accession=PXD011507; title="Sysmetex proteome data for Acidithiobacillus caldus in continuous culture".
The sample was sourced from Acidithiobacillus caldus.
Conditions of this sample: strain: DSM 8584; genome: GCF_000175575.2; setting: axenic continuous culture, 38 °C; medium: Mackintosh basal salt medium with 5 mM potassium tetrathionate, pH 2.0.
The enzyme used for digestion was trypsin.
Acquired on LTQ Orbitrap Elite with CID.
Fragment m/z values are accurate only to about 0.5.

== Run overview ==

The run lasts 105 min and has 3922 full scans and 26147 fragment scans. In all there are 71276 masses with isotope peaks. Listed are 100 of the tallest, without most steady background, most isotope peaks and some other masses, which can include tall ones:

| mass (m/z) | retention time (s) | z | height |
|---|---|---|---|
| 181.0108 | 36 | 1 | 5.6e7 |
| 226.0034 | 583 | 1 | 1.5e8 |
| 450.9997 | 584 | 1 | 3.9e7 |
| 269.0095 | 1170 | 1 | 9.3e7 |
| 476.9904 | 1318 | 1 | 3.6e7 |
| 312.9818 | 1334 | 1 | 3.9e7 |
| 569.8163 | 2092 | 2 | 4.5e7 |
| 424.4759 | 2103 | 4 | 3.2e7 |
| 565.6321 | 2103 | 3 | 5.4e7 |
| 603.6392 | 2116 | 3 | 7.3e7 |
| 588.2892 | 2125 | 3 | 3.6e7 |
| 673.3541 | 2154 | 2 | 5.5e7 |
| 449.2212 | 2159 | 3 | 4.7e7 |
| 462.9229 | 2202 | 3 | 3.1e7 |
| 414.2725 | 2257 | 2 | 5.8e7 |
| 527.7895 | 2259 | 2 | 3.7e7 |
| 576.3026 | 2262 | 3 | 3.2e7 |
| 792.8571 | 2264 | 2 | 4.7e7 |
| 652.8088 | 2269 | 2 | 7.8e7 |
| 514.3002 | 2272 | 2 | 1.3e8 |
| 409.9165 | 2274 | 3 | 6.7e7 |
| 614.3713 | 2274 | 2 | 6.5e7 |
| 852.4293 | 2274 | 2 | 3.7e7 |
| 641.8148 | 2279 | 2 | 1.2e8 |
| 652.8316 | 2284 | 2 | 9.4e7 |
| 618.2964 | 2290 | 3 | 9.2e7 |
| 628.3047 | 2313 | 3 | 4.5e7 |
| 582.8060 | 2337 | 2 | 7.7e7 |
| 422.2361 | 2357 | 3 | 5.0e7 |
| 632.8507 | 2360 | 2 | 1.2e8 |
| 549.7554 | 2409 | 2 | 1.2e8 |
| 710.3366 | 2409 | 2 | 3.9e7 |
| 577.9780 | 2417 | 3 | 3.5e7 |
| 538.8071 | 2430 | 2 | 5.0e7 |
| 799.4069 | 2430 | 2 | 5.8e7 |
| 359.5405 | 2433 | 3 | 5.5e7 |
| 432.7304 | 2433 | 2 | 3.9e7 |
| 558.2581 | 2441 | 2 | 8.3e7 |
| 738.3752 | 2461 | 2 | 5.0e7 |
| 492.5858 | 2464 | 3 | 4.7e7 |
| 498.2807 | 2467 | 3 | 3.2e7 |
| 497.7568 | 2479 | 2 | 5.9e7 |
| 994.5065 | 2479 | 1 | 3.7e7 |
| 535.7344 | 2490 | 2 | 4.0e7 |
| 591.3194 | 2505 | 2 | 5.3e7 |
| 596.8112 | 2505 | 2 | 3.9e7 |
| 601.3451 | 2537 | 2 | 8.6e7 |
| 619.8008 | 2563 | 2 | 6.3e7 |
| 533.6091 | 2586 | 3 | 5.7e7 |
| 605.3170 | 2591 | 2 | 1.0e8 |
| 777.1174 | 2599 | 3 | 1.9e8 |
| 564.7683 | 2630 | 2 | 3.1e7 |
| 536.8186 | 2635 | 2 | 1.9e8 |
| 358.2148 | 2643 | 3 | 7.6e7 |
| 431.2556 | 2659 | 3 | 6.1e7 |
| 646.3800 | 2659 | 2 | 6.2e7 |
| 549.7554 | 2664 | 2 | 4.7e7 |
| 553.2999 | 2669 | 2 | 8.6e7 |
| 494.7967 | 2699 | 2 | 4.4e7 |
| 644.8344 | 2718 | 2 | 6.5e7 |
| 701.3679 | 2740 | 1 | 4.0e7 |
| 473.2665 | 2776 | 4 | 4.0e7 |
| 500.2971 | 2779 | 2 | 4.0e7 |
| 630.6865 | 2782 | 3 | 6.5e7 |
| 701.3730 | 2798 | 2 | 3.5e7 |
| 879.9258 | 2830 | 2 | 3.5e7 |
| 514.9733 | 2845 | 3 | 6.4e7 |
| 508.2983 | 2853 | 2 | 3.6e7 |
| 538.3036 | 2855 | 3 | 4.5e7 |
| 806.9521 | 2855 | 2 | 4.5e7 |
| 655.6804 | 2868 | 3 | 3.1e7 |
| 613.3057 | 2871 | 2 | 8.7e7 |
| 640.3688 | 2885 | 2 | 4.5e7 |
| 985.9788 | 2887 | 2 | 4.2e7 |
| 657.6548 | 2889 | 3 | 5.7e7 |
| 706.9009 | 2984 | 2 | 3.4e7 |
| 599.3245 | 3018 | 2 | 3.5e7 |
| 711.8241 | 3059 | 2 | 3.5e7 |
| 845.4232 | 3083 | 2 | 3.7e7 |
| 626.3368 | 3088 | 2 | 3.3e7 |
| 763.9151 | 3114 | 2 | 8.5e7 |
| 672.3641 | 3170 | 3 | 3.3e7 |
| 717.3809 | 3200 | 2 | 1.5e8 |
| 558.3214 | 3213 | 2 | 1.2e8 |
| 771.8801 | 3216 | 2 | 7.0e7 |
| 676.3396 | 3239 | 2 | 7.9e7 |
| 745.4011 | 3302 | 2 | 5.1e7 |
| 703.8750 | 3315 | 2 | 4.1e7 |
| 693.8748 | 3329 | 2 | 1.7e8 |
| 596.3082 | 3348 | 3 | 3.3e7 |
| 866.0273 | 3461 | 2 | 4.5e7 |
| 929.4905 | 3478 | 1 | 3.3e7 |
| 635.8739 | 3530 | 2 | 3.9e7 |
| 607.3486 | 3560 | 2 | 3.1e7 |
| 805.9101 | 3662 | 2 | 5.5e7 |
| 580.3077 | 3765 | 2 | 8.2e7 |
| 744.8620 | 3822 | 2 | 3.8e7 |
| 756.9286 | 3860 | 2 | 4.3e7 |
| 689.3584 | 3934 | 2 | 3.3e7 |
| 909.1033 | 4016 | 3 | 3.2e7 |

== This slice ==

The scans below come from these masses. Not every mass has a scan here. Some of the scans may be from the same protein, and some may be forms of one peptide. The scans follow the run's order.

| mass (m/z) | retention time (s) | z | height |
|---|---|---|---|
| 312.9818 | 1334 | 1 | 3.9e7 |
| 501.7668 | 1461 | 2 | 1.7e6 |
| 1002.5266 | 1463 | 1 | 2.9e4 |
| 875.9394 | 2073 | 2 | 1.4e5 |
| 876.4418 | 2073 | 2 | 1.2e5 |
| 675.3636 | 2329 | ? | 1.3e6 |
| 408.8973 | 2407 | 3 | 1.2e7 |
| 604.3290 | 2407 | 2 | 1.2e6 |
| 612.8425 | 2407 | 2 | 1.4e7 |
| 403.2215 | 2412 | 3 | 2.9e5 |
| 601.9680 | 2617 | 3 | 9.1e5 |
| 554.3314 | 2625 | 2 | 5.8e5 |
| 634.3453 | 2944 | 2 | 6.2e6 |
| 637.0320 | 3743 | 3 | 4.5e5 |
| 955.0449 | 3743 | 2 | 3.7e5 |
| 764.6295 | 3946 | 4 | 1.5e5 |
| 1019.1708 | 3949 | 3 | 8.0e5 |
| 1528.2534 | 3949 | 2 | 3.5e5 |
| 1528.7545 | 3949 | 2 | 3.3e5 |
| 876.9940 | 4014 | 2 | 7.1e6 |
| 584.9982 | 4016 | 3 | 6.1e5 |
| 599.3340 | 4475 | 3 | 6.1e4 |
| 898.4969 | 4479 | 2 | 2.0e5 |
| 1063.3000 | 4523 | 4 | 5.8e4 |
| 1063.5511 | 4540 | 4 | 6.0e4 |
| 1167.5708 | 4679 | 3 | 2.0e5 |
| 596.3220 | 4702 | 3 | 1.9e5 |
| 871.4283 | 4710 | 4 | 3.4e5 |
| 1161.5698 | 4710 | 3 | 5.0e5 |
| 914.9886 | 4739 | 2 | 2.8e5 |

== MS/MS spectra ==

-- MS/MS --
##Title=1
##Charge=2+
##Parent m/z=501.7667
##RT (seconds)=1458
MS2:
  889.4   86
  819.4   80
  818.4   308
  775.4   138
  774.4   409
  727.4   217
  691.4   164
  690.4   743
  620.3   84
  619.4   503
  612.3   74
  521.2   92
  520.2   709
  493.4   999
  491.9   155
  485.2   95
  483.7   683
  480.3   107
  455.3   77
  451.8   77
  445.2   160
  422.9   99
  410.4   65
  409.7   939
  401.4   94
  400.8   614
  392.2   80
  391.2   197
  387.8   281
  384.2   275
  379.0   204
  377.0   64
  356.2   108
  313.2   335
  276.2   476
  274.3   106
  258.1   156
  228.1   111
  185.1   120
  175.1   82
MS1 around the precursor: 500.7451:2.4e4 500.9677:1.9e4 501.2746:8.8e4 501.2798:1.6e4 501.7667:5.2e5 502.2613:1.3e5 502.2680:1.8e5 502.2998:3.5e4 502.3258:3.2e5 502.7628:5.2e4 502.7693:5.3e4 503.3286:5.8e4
Interpreted peaks:
y1: 175.1
b2: 185.1
y2-H2O: 258.1
y2: 276.2
b3: 313.2
a4: 356.2
b4: 384.2
y3: 391.2
y7++: 409.7
y8++: 445.2
a5: 455.3
y4: 520.2
y4 isotope: 521.2
b6: 612.3
y5: 619.4
y5 isotope: 620.3
y6: 690.4
y6 isotope: 691.4
b7: 727.4
y7: 818.4
y7 isotope: 819.4
y8: 889.4
Putative peptide: IAQAVEDTR (0.99)
Source protein: Pyruvate kinase (BAE30_14295, A0A1E7YSB5)

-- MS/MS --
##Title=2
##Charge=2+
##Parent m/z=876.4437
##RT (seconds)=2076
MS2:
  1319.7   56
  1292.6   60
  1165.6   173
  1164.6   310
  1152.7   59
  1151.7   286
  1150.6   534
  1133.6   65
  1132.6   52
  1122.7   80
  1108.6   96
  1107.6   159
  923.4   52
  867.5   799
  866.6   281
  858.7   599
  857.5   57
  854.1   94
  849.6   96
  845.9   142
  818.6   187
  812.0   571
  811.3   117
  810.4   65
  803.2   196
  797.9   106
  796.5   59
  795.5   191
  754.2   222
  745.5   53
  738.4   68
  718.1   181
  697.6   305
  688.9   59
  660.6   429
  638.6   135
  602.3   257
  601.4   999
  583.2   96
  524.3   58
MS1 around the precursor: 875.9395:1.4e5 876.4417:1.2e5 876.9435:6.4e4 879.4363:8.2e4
Interpreted peaks:
y6: 601.4
y6 isotope: 602.3
y14++: 697.6
y7: 738.4
y15++: 754.2
y8: 795.5
y8 isotope: 796.5
y9: 923.4
y11: 1107.6
y11 isotope: 1108.6
a11: 1122.7
b11-H2O: 1132.6
b11-NH3: 1133.6
b11: 1150.6
b11 isotope: 1151.7
y12: 1164.6
y12 isotope: 1165.6
y13: 1292.6
Putative peptide: MLLTQGPSQGHPGGTNR as its M+1 isotope (0.99)
Source protein: Pyruvate kinase (BAE30_14295, A0A1E7YSB5)

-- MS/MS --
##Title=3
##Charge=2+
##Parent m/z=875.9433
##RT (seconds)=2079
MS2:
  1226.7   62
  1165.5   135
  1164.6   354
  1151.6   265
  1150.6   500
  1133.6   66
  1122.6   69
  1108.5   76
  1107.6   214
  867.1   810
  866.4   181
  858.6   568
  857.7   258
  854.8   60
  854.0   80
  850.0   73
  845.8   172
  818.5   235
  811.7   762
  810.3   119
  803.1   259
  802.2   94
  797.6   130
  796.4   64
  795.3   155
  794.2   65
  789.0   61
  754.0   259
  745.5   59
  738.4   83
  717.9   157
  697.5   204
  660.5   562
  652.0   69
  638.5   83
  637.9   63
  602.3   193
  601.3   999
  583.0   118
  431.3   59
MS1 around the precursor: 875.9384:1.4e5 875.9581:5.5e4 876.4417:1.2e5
Interpreted peaks:
a4: 431.3
y12++: 583.0
y6: 601.3
y6 isotope: 602.3
y13-H2O++: 637.9
y14++: 697.5
y7: 738.4
y15++: 754.0
b16++: 789.0
y8: 795.3
y8 isotope: 796.4
y16++ or b8-H2O: 810.3
parent-H2O++: 867.1
y11: 1107.6
y11 isotope: 1108.5
a11: 1122.6
b11-NH3: 1133.6
b11: 1150.6
b11 isotope: 1151.6
y12: 1164.6
y12 isotope: 1165.5
Putative peptide: MLLTQGPSQGHPGGTNR (0.99)
Source protein: Pyruvate kinase (BAE30_14295, A0A1E7YSB5)

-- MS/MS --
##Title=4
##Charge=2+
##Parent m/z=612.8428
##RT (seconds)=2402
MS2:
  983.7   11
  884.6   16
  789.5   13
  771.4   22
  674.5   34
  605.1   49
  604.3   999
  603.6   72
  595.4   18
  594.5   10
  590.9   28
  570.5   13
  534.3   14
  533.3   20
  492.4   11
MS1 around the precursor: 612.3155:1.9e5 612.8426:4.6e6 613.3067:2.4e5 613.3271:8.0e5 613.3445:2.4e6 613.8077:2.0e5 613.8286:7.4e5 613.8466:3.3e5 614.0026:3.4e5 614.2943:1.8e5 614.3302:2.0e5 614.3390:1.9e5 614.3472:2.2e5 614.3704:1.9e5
Interpreted peaks:
parent-H2O++: 604.3
y6: 674.5
y7-H2O: 771.4
Putative peptide: QLGHDPFIVAK (0.90)
Source protein: Pyruvate kinase (BAE30_14295, A0A1E7YSB5)

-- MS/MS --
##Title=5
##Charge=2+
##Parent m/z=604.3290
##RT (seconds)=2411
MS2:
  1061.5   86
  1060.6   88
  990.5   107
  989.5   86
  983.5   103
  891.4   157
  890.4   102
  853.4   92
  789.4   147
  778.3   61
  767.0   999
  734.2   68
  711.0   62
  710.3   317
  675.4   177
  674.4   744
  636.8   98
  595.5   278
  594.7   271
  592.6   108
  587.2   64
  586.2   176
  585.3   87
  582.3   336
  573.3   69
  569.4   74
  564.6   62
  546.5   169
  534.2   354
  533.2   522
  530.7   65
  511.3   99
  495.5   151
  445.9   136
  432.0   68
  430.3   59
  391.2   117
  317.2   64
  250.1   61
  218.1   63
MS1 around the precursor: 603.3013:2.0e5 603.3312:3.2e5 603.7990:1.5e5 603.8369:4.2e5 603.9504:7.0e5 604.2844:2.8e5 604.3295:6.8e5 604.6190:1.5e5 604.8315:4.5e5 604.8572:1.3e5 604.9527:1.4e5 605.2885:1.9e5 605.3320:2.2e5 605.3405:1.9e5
Interpreted peaks:
y2: 218.1
y3: 317.2
a4: 391.2
y4: 430.3
parent-H2O++: 595.5
y6: 674.4
y6 isotope: 675.4
b7: 778.3
y7: 789.4
b8: 891.4
y9: 983.5
b9: 990.5
b10: 1061.5
Putative peptide: (-17.03)-QLGHDPFIVAK (0.99)
Source protein: Pyruvate kinase (BAE30_14295, A0A1E7YSB5)

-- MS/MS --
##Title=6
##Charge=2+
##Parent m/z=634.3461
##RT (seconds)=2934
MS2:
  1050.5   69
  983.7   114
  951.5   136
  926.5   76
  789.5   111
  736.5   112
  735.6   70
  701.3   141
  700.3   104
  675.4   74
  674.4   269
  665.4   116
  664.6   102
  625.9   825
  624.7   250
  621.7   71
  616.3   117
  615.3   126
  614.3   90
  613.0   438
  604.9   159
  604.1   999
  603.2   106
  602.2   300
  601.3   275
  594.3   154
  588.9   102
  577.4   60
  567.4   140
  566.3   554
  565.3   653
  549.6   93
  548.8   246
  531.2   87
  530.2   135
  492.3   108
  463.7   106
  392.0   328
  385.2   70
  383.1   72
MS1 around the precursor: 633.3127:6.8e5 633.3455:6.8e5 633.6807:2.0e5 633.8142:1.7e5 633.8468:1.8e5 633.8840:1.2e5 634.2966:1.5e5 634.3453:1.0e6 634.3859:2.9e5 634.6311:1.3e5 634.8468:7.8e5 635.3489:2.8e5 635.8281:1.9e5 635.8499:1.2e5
Against scan 5, the neutral mass is about 60.03 Da heavier. Recurring here: that scan's y6 and y7. Shifted by that mass: scan 5's b8 to 951.5, b9 to 1050.5.
Interpreted peaks:
y8++: 463.7
y9++: 492.3
y10++: 548.8
y5: 577.4
b5: 594.3
y6: 674.4
y6 isotope: 675.4
y7: 789.5
y8: 926.5
b8: 951.5
b9: 1050.5
Putative peptide: (+43.01)-QLGHDPFIVAK (0.85)
Source protein: Pyruvate kinase (BAE30_14295, A0A1E7YSB5)

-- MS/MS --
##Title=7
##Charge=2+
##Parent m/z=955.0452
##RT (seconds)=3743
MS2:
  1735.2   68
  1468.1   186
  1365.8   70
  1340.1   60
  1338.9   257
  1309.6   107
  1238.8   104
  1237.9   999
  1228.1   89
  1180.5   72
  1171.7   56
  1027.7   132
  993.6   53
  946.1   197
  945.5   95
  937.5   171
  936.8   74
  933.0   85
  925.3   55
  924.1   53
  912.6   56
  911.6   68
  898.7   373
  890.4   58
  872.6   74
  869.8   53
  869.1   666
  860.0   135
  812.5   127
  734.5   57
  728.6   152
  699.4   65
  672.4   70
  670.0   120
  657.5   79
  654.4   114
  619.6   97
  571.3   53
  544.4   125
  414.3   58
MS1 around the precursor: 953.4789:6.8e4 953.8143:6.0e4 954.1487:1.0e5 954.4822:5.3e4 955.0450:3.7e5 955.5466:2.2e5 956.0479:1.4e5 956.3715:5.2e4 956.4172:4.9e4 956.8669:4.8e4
Interpreted peaks:
y4: 544.4
b6: 571.3
y11++: 619.6
b7-H2O: 654.4
y5: 657.5
y12++: 670.0
b7: 672.4
y6: 728.6
y13++: 734.5
y15++: 812.5
y16++: 869.1
y8: 898.7
parent-H2O++: 946.1
b10-H2O: 993.6
y9: 1027.7
y11: 1237.9
y11 isotope: 1238.8
y12: 1338.9
y12 isotope: 1340.1
b14: 1365.8
y13: 1468.1
b17: 1735.2
Putative peptide: GDLGVETPIEGIAILQKR (0.99)
Source protein: Pyruvate kinase (BAE30_14295, A0A1E7YSB5)

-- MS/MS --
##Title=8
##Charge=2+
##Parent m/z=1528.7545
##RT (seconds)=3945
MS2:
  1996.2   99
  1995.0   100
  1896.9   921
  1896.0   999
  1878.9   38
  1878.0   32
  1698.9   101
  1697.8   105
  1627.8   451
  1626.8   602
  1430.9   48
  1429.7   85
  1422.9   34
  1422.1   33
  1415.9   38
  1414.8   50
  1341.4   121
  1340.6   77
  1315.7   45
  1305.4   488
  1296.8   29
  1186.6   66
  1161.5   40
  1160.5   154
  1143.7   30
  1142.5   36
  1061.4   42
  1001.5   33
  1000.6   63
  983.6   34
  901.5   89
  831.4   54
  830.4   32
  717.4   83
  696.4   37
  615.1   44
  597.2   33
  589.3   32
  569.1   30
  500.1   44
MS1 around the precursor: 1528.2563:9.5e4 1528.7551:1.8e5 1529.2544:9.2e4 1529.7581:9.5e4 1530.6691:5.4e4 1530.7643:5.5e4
Interpreted peaks:
y5-H2O: 500.1
y6: 589.3
y7: 717.4
y8: 830.4
b8: 831.4
y9: 901.5
y10-NH3: 983.6
y10: 1000.6
y10 isotope: 1001.5
b10: 1061.4
b11-H2O: 1142.5
b11: 1160.5
b11 isotope: 1161.5
y12: 1186.6
y26++: 1305.4
y13: 1315.7
b13-H2O: 1340.6
y14: 1414.8
y14 isotope: 1415.9
y28++: 1422.1
b14: 1429.7
y16: 1626.8
y16 isotope: 1627.8
y17: 1697.8
y17 isotope: 1698.9
y19-H2O: 1878.0
y19: 1896.0
y19 isotope: 1896.9
y20: 1995.0
Putative peptide: VLYAPGDDDDVPTAPDVESVVALQAANSAR as its M+1 isotope (0.99)
Source protein: Pyruvate kinase (BAE30_14295, A0A1E7YSB5)

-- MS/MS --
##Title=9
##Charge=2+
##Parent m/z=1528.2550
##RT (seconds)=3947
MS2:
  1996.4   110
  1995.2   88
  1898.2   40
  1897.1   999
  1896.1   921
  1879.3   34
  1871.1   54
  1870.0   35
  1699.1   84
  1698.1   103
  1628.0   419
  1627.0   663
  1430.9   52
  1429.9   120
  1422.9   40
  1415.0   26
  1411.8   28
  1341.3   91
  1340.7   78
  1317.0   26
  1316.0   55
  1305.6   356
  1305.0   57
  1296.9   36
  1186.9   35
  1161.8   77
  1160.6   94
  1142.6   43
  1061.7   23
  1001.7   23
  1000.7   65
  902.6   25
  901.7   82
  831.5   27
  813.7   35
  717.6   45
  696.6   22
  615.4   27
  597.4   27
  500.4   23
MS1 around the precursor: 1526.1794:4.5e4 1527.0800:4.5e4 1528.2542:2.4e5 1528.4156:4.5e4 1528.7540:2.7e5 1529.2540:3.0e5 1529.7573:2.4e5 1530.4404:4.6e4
Interpreted peaks:
y5-H2O: 500.4
y7: 717.6
b8: 831.5
y9: 901.7
y9 isotope: 902.6
y10: 1000.7
y10 isotope: 1001.7
b10: 1061.7
b11-H2O: 1142.6
b11: 1160.6
y12: 1186.9
y26++: 1305.6
y13: 1316.0
y13 isotope: 1317.0
b13-H2O: 1340.7
b14-H2O: 1411.8
y14: 1415.0
b14: 1429.9
b14 isotope: 1430.9
y16: 1627.0
y16 isotope: 1628.0
y17: 1698.1
y17 isotope: 1699.1
b18: 1870.0
y19-NH3: 1879.3
y19: 1896.1
y19 isotope: 1897.1
y20: 1995.2
Putative peptide: VLYAPGDDDDVPTAPDVESVVALQAANSAR (0.90)
Source protein: Pyruvate kinase (BAE30_14295, A0A1E7YSB5)

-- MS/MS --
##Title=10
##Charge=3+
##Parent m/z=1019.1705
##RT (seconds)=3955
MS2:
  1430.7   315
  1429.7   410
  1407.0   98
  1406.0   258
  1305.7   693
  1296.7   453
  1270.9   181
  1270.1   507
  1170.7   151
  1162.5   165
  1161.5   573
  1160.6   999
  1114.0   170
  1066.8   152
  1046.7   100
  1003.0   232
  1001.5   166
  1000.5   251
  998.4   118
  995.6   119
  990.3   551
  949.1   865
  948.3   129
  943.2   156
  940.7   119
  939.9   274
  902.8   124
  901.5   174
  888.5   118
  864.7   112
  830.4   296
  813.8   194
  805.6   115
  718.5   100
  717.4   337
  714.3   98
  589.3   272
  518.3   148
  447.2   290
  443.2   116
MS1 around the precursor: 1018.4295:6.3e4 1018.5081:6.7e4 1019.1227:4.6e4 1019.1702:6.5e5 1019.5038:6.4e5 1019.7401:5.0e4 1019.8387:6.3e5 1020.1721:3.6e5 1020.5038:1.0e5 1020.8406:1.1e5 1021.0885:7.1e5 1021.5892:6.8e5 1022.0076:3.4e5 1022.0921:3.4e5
The same neutral mass as scan 9, in a different charge state and at about the same time. Recurring here: scan 9's b11, b14, y7, y9 and y10.
Interpreted peaks:
y4 or b4: 447.2
y5: 518.3
y6: 589.3
y7: 717.4
y7 isotope: 718.5
y16++: 813.8
y8: 830.4
y9: 901.5
y19++: 948.3
y20++: 998.4
y10: 1000.5
y10 isotope: 1001.5
y21-H2O++: 1046.7
b22++: 1114.0
b11: 1160.6
b11 isotope: 1161.5
y23++: 1170.7
b25++: 1270.1
b28++: 1406.0
b14: 1429.7
b14 isotope: 1430.7
Putative peptide: VLYAPGDDDDVPTAPDVESVVALQAANSAR (0.90)
Source protein: Pyruvate kinase (BAE30_14295, A0A1E7YSB5)

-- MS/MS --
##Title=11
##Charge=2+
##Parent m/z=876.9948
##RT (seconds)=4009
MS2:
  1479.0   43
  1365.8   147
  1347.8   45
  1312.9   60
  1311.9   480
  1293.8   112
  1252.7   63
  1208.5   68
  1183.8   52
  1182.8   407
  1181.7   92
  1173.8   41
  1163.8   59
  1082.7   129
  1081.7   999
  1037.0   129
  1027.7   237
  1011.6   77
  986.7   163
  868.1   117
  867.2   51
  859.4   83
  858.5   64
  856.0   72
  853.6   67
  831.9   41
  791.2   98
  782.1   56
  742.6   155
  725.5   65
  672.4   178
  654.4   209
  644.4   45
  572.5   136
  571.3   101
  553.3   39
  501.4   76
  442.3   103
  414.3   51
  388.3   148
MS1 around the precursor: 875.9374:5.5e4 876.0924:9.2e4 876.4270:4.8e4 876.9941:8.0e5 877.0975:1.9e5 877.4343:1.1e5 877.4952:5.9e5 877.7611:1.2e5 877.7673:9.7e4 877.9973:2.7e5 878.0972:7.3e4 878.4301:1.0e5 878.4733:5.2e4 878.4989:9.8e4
Compared with scan 7, the neutral mass is about 156.10 Da lighter. Shared peaks include scan 7's b6, b7 and b14. Shifted by that mass: that scan's y4 to 388.3 (y3 here), y5 to 501.4 (y4 here), y6 to 572.5 (y5 here), y8 to 742.6 (y7 here), y11 to 1081.7 (y10 here).
Interpreted peaks:
y3: 388.3
a5: 414.3
b5: 442.3
y4: 501.4
b6-H2O: 553.3
b6: 571.3
y5: 572.5
a7: 644.4
b7-H2O: 654.4
b7: 672.4
y7: 742.6
y15-H2O++: 782.1
y15++: 791.2
y8-H2O: 853.6
parent-H2O++: 868.1
b10: 1011.6
y10: 1081.7
y10 isotope: 1082.7
b12: 1181.7
y11: 1182.8
y11 isotope: 1183.8
b13: 1252.7
y12-H2O: 1293.8
y12: 1311.9
y12 isotope: 1312.9
b14-H2O: 1347.8
b14: 1365.8
b15: 1479.0
Putative peptide: GDLGVETPIEGIAILQK (0.99)
Source protein: Pyruvate kinase (BAE30_14295, A0A1E7YSB5)

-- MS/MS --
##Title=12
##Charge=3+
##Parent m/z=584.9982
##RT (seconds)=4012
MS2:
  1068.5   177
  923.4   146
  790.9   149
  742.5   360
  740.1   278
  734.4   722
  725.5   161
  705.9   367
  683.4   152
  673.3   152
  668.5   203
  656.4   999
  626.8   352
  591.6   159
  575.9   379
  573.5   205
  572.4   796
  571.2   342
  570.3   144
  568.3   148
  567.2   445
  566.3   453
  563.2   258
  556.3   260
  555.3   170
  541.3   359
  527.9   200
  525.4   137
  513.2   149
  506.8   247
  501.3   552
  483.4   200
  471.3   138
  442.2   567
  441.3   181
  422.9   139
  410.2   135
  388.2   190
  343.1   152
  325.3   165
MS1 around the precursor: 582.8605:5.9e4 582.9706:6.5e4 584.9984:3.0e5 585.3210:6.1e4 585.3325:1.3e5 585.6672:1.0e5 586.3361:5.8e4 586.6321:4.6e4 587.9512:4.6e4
Same neutral mass as scan 11, at another charge and at about the same time. The peaks in common include that scan's b5, b6, y3, y4, y5, y7 and y15++.
Interpreted peaks:
b4: 343.1
y3: 388.2
b5: 442.2
y4-H2O: 483.4
y4: 501.3
y10++: 541.3
y5-NH3: 555.3
b6: 571.2
y5: 572.4
y5 isotope: 573.5
b12++ or y11++: 591.6
b13++: 626.8
y12++: 656.4
y6-NH3: 668.5
b14++: 683.4
y13++: 705.9
y14-H2O++ or y7-NH3: 725.5
y14++: 734.4
b15++: 740.1
y7: 742.5
y15++: 790.9
b11: 1068.5
Putative peptide: GDLGVETPIEGIAILQK (0.99)
Source protein: Pyruvate kinase (BAE30_14295, A0A1E7YSB5)

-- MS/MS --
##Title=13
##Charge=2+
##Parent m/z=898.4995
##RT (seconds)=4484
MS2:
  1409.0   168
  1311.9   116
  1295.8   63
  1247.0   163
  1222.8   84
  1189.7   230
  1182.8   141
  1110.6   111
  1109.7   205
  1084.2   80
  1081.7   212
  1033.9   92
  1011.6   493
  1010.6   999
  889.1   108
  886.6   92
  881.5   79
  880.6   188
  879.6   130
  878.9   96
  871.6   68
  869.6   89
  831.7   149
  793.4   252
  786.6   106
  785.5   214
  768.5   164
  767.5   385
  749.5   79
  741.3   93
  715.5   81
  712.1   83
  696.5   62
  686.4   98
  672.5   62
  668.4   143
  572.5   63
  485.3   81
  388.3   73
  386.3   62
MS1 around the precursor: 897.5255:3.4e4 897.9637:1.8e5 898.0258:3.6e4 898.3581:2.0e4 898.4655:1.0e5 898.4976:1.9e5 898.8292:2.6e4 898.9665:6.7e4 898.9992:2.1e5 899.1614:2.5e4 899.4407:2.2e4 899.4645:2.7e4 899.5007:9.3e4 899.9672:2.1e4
Compared with scan 11, this peptide measures about 43.01 Da heavier. Shared peaks include scan 11's y3, y5, y10, y11 and y12. Shifted by that mass: that scan's b5 to 485.3, b7 to 715.5, b13 to 1295.8, b14 to 1409.0.
Interpreted peaks:
b4: 386.3
y3: 388.3
b5: 485.3
y5: 572.5
y6-NH3: 668.4
b7: 715.5
y8: 871.6
y10: 1081.7
y11: 1182.8
b13: 1295.8
y12: 1311.9
b14: 1409.0
Putative peptide: (+43.01)-GDLGVETPIEGIAILQK (0.85)
Source protein: Pyruvate kinase (BAE30_14295, A0A1E7YSB5)

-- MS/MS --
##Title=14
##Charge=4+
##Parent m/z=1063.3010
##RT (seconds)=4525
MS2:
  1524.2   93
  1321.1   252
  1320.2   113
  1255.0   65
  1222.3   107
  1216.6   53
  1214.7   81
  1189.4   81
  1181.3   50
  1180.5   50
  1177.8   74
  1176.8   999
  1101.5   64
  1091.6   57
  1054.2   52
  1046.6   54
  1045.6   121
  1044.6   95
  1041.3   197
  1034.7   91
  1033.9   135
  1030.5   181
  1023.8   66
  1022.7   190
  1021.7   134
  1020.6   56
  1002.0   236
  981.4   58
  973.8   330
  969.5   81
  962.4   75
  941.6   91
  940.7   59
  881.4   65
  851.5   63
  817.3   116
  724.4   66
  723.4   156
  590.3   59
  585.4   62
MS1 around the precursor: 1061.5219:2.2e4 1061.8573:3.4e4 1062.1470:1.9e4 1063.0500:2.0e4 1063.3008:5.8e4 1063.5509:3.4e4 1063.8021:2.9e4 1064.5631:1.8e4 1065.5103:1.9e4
Interpreted peaks:
y6: 723.4
y28+++: 1033.9
b20++: 1044.6
y9: 1091.6
Putative peptide: MLLTQGPSQGHPGGTNRLEIIDLESTAIDLPRDPHELLD as its M+1 isotope (0.55)
Source protein: Pyruvate kinase (BAE30_14295, A0A1E7YSB5), if the peptide is right

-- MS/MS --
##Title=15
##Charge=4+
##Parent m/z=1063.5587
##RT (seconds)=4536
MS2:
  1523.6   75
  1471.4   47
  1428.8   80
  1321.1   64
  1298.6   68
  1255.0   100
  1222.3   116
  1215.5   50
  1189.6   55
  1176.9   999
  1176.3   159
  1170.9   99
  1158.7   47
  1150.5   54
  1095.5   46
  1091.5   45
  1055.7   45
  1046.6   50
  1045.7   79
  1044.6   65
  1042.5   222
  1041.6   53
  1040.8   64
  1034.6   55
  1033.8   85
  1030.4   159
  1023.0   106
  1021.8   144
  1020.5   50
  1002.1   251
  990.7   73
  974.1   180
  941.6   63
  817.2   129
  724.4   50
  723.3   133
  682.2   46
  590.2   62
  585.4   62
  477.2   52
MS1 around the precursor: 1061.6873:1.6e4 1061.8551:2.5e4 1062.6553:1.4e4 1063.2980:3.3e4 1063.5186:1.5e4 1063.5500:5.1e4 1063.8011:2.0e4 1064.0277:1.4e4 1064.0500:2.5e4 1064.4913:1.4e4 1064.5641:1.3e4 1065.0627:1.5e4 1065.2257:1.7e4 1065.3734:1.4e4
Interpreted peaks:
y6: 723.3
b20++: 1044.6
y9: 1091.5
b11: 1150.5
b22++: 1158.7
b33+++: 1176.3
Putative peptide: MLLTQGPSQGHPGGTNRLEIIDLESTAIDLPRDPHELLD as its M+2 isotope (0.55); alternatively FIPRVPMQATWHREGAPDITGDVMDIGLGGFLGGVNVVTK (0.10)
More than one peptide fits the precursor and some of the fragments.
Source protein: Pyruvate kinase (BAE30_14295, A0A1E7YSB5), if the peptide is right

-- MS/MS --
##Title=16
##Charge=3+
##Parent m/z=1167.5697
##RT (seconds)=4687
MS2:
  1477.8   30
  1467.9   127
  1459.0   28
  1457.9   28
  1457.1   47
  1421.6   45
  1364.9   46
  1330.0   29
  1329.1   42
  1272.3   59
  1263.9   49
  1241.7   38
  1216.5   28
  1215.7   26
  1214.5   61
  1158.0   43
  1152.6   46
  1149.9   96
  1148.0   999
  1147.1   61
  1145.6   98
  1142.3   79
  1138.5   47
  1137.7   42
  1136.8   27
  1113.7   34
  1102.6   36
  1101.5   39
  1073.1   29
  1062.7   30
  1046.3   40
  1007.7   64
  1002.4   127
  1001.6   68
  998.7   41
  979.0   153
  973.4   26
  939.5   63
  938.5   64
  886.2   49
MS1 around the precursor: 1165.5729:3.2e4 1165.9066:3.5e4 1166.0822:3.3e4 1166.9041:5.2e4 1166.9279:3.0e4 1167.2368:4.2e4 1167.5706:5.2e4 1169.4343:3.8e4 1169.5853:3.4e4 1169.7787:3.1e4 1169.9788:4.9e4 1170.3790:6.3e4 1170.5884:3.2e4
Interpreted peaks:
b10-H2O: 938.5
b20-H2O++: 979.0
y22-NH3++: 1149.9
y22++: 1158.0
b13: 1241.7
y24++: 1272.3
Putative peptide: AEATDVANAILDGTDAVM(+15.99)LSEESAMGEHPVLAVR as its M+2 isotope (0.30); alternatively AEATDVANAILDGTDAVMLSEESAM(+15.99)GEHPVLAVR as its M+2 isotope (0.25)
Too few site-determining ions to place the modification firmly.
Source protein: Pyruvate kinase (BAE30_14295, A0A1E7YSB5), if the peptide is right

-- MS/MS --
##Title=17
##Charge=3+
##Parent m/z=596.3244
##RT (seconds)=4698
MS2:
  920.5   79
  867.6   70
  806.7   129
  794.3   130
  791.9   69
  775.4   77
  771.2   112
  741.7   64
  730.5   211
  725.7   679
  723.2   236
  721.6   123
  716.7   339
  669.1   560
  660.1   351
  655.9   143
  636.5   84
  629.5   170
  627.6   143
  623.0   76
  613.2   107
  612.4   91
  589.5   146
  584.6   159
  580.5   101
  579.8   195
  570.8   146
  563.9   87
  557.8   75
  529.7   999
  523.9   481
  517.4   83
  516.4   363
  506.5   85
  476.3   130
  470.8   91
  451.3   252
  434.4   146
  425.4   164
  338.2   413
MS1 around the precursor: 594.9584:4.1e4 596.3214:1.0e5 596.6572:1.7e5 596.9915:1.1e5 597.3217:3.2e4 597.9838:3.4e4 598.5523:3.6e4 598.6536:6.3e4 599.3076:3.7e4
Interpreted peaks:
b8++: 470.8
y4: 476.3
b9++: 506.5
y10++: 523.9
b10++: 563.9
y11++: 580.5
y5: 589.5
b5: 627.6
b12++: 655.9
b13++: 721.6
b14++: 771.2
y7: 775.4
b15++ or y15-H2O++: 806.7
Putative peptide: RIDEILEAADAIMVAR as its M+1 isotope (0.99)
Source protein: Pyruvate kinase (BAE30_14295, A0A1E7YSB5)

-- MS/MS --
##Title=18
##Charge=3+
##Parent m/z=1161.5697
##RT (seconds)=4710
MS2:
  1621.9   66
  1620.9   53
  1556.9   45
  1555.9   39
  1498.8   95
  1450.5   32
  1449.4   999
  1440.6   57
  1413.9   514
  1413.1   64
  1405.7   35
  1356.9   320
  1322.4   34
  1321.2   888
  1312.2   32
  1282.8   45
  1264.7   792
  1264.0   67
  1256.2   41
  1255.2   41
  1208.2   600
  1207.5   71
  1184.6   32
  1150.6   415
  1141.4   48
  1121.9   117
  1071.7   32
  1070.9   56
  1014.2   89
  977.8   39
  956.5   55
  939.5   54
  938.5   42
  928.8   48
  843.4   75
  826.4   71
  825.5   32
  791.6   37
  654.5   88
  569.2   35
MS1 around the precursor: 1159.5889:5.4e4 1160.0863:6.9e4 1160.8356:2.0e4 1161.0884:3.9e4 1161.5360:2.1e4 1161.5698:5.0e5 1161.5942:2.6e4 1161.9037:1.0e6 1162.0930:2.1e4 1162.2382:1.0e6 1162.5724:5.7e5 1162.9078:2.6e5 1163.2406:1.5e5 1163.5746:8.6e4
Interpreted peaks:
b6-H2O: 569.2
y6: 654.5
y7: 791.6
b9-H2O: 825.5
b9-NH3: 826.4
b9: 843.4
y17++: 928.8
b10-H2O: 938.5
b10-NH3: 939.5
b10: 956.5
y21++: 1121.9
b12: 1184.6
y23++: 1207.5
y24-H2O++: 1255.2
y27++: 1413.1
b15-NH3: 1440.6
y30++: 1555.9
Putative peptide: AEATDVANAILDGTDAVMLSEESAMGEHPVLAVR (0.90)
Source protein: Pyruvate kinase (BAE30_14295, A0A1E7YSB5)

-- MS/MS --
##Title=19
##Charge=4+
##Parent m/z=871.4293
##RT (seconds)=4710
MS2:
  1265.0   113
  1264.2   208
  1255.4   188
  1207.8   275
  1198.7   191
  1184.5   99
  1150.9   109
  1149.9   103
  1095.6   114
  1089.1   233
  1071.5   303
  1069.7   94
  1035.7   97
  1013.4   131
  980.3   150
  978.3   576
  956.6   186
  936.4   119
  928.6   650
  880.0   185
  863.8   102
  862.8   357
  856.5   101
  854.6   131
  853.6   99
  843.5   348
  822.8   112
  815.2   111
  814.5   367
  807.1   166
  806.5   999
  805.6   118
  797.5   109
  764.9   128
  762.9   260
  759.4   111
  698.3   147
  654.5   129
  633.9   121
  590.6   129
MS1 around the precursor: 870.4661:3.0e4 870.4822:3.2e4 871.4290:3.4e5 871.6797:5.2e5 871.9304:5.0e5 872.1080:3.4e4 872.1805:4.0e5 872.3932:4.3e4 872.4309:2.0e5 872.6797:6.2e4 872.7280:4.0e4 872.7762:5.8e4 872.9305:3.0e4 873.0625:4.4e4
The same neutral mass as scan 18, in a different charge state and at about the same time. The peaks in common include that scan's b9, b10, b12, y6, y17++ and y23++.
Interpreted peaks:
y11++: 590.6
y12++: 633.9
y6: 654.5
y14++: 762.9
b17-H2O++ or y23+++: 805.6
y15++: 806.5
b17++: 814.5
b9: 843.5
b18++: 880.0
y17++: 928.6
b10: 956.6
y18++: 978.3
b20++: 980.3
b21-H2O++: 1035.7
b11: 1069.7
b12: 1184.5
y23++: 1207.8
y24++: 1264.2
Putative peptide: AEATDVANAILDGTDAVMLSEESAMGEHPVLAVR (0.90)
Source protein: Pyruvate kinase (BAE30_14295, A0A1E7YSB5)

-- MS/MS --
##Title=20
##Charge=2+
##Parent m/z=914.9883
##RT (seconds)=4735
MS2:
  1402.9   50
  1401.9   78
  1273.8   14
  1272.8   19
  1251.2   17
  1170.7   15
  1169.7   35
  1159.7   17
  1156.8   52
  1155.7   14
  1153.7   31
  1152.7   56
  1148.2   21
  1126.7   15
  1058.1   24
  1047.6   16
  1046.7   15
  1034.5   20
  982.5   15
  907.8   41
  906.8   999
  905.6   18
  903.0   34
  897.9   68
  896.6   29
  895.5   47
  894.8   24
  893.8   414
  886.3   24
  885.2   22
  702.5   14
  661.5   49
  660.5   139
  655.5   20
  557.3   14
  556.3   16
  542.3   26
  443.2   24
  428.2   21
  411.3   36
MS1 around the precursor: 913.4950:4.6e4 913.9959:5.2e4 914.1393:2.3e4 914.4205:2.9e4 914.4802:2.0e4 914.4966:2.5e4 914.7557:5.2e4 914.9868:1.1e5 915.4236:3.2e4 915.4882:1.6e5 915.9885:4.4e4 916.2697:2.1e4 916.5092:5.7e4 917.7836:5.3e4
Interpreted peaks:
b3-NH3: 411.3
b3: 428.2
y6: 660.5
y6 isotope: 661.5
b7-NH3: 895.5
b7-NH3 isotope: 896.6
b10-NH3: 1152.7
b10-NH3 isotope: 1153.7
b10: 1169.7
b10 isotope: 1170.7
y13: 1401.9
y13 isotope: 1402.9
Putative peptide: (+43.01)-RIDEILEAADAIMVAR (0.35)
Source protein: Pyruvate kinase (BAE30_14295, A0A1E7YSB5), if the peptide is right

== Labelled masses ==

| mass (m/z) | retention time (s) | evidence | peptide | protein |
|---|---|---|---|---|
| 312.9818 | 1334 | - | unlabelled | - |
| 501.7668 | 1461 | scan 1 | IAQAVEDTR | Pyruvate kinase (A0A1E7YSB5) |
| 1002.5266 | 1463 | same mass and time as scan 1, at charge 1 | IAQAVEDTR | Pyruvate kinase (A0A1E7YSB5) |
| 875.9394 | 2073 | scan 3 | MLLTQGPSQGHPGGTNR | Pyruvate kinase (A0A1E7YSB5) |
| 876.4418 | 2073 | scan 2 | MLLTQGPSQGHPGGTNR as its M+1 isotope | Pyruvate kinase (A0A1E7YSB5) |
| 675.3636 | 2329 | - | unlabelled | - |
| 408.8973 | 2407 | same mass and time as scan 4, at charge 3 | QLGHDPFIVAK | Pyruvate kinase (A0A1E7YSB5) |
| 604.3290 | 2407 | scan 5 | (-17.03)-QLGHDPFIVAK | Pyruvate kinase (A0A1E7YSB5) |
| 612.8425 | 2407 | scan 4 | QLGHDPFIVAK | Pyruvate kinase (A0A1E7YSB5) |
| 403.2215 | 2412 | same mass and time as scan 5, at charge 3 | (-17.03)-QLGHDPFIVAK | Pyruvate kinase (A0A1E7YSB5) |
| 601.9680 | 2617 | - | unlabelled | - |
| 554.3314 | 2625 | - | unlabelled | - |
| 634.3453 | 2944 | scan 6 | (+43.01)-QLGHDPFIVAK | Pyruvate kinase (A0A1E7YSB5) |
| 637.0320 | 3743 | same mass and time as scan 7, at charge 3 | GDLGVETPIEGIAILQKR | Pyruvate kinase (A0A1E7YSB5) |
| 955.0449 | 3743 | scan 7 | GDLGVETPIEGIAILQKR | Pyruvate kinase (A0A1E7YSB5) |
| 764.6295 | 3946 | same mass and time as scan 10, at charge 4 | VLYAPGDDDDVPTAPDVESVVALQAANSAR | Pyruvate kinase (A0A1E7YSB5) |
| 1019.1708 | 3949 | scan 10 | VLYAPGDDDDVPTAPDVESVVALQAANSAR | Pyruvate kinase (A0A1E7YSB5) |
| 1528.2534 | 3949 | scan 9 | VLYAPGDDDDVPTAPDVESVVALQAANSAR | Pyruvate kinase (A0A1E7YSB5) |
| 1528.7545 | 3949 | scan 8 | VLYAPGDDDDVPTAPDVESVVALQAANSAR as its M+1 isotope | Pyruvate kinase (A0A1E7YSB5) |
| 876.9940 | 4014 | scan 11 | GDLGVETPIEGIAILQK | Pyruvate kinase (A0A1E7YSB5) |
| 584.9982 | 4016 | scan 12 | GDLGVETPIEGIAILQK | Pyruvate kinase (A0A1E7YSB5) |
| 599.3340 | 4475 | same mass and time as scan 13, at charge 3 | (+43.01)-GDLGVETPIEGIAILQK | Pyruvate kinase (A0A1E7YSB5) |
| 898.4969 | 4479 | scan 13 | (+43.01)-GDLGVETPIEGIAILQK | Pyruvate kinase (A0A1E7YSB5) |
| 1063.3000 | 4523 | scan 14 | MLLTQGPSQGHPGGTNRLEIIDLESTAIDLPRDPHELLD as its M+1 isotope (uncertain) | Pyruvate kinase (A0A1E7YSB5), if the peptide is right |
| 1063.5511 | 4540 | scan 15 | MLLTQGPSQGHPGGTNRLEIIDLESTAIDLPRDPHELLD as its M+2 isotope (uncertain) | Pyruvate kinase (A0A1E7YSB5), if the peptide is right |
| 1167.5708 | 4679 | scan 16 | AEATDVANAILDGTDAVM(+15.99)LSEESAMGEHPVLAVR as its M+2 isotope (only a guess) | Pyruvate kinase (A0A1E7YSB5), if the peptide is right |
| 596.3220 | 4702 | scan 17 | RIDEILEAADAIMVAR as its M+1 isotope | Pyruvate kinase (A0A1E7YSB5) |
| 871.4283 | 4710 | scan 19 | AEATDVANAILDGTDAVMLSEESAMGEHPVLAVR | Pyruvate kinase (A0A1E7YSB5) |
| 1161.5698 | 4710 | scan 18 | AEATDVANAILDGTDAVMLSEESAMGEHPVLAVR | Pyruvate kinase (A0A1E7YSB5) |
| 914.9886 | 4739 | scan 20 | (+43.01)-RIDEILEAADAIMVAR (only a guess) | Pyruvate kinase (A0A1E7YSB5), if the peptide is right |

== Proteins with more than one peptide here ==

- Scans 1, 2, 3, 4, 5, 6, 7, 8, 9, 10, 11, 12, 13, 17, 18 and 19: 8 peptides of Pyruvate kinase (BAE30_14295, A0A1E7YSB5). These scans cover residues 230-240, 249-282, 313-346, 351-389 and 467-483 of its 505 residues. Scans 14, 15, 16 and 20 may belong here too.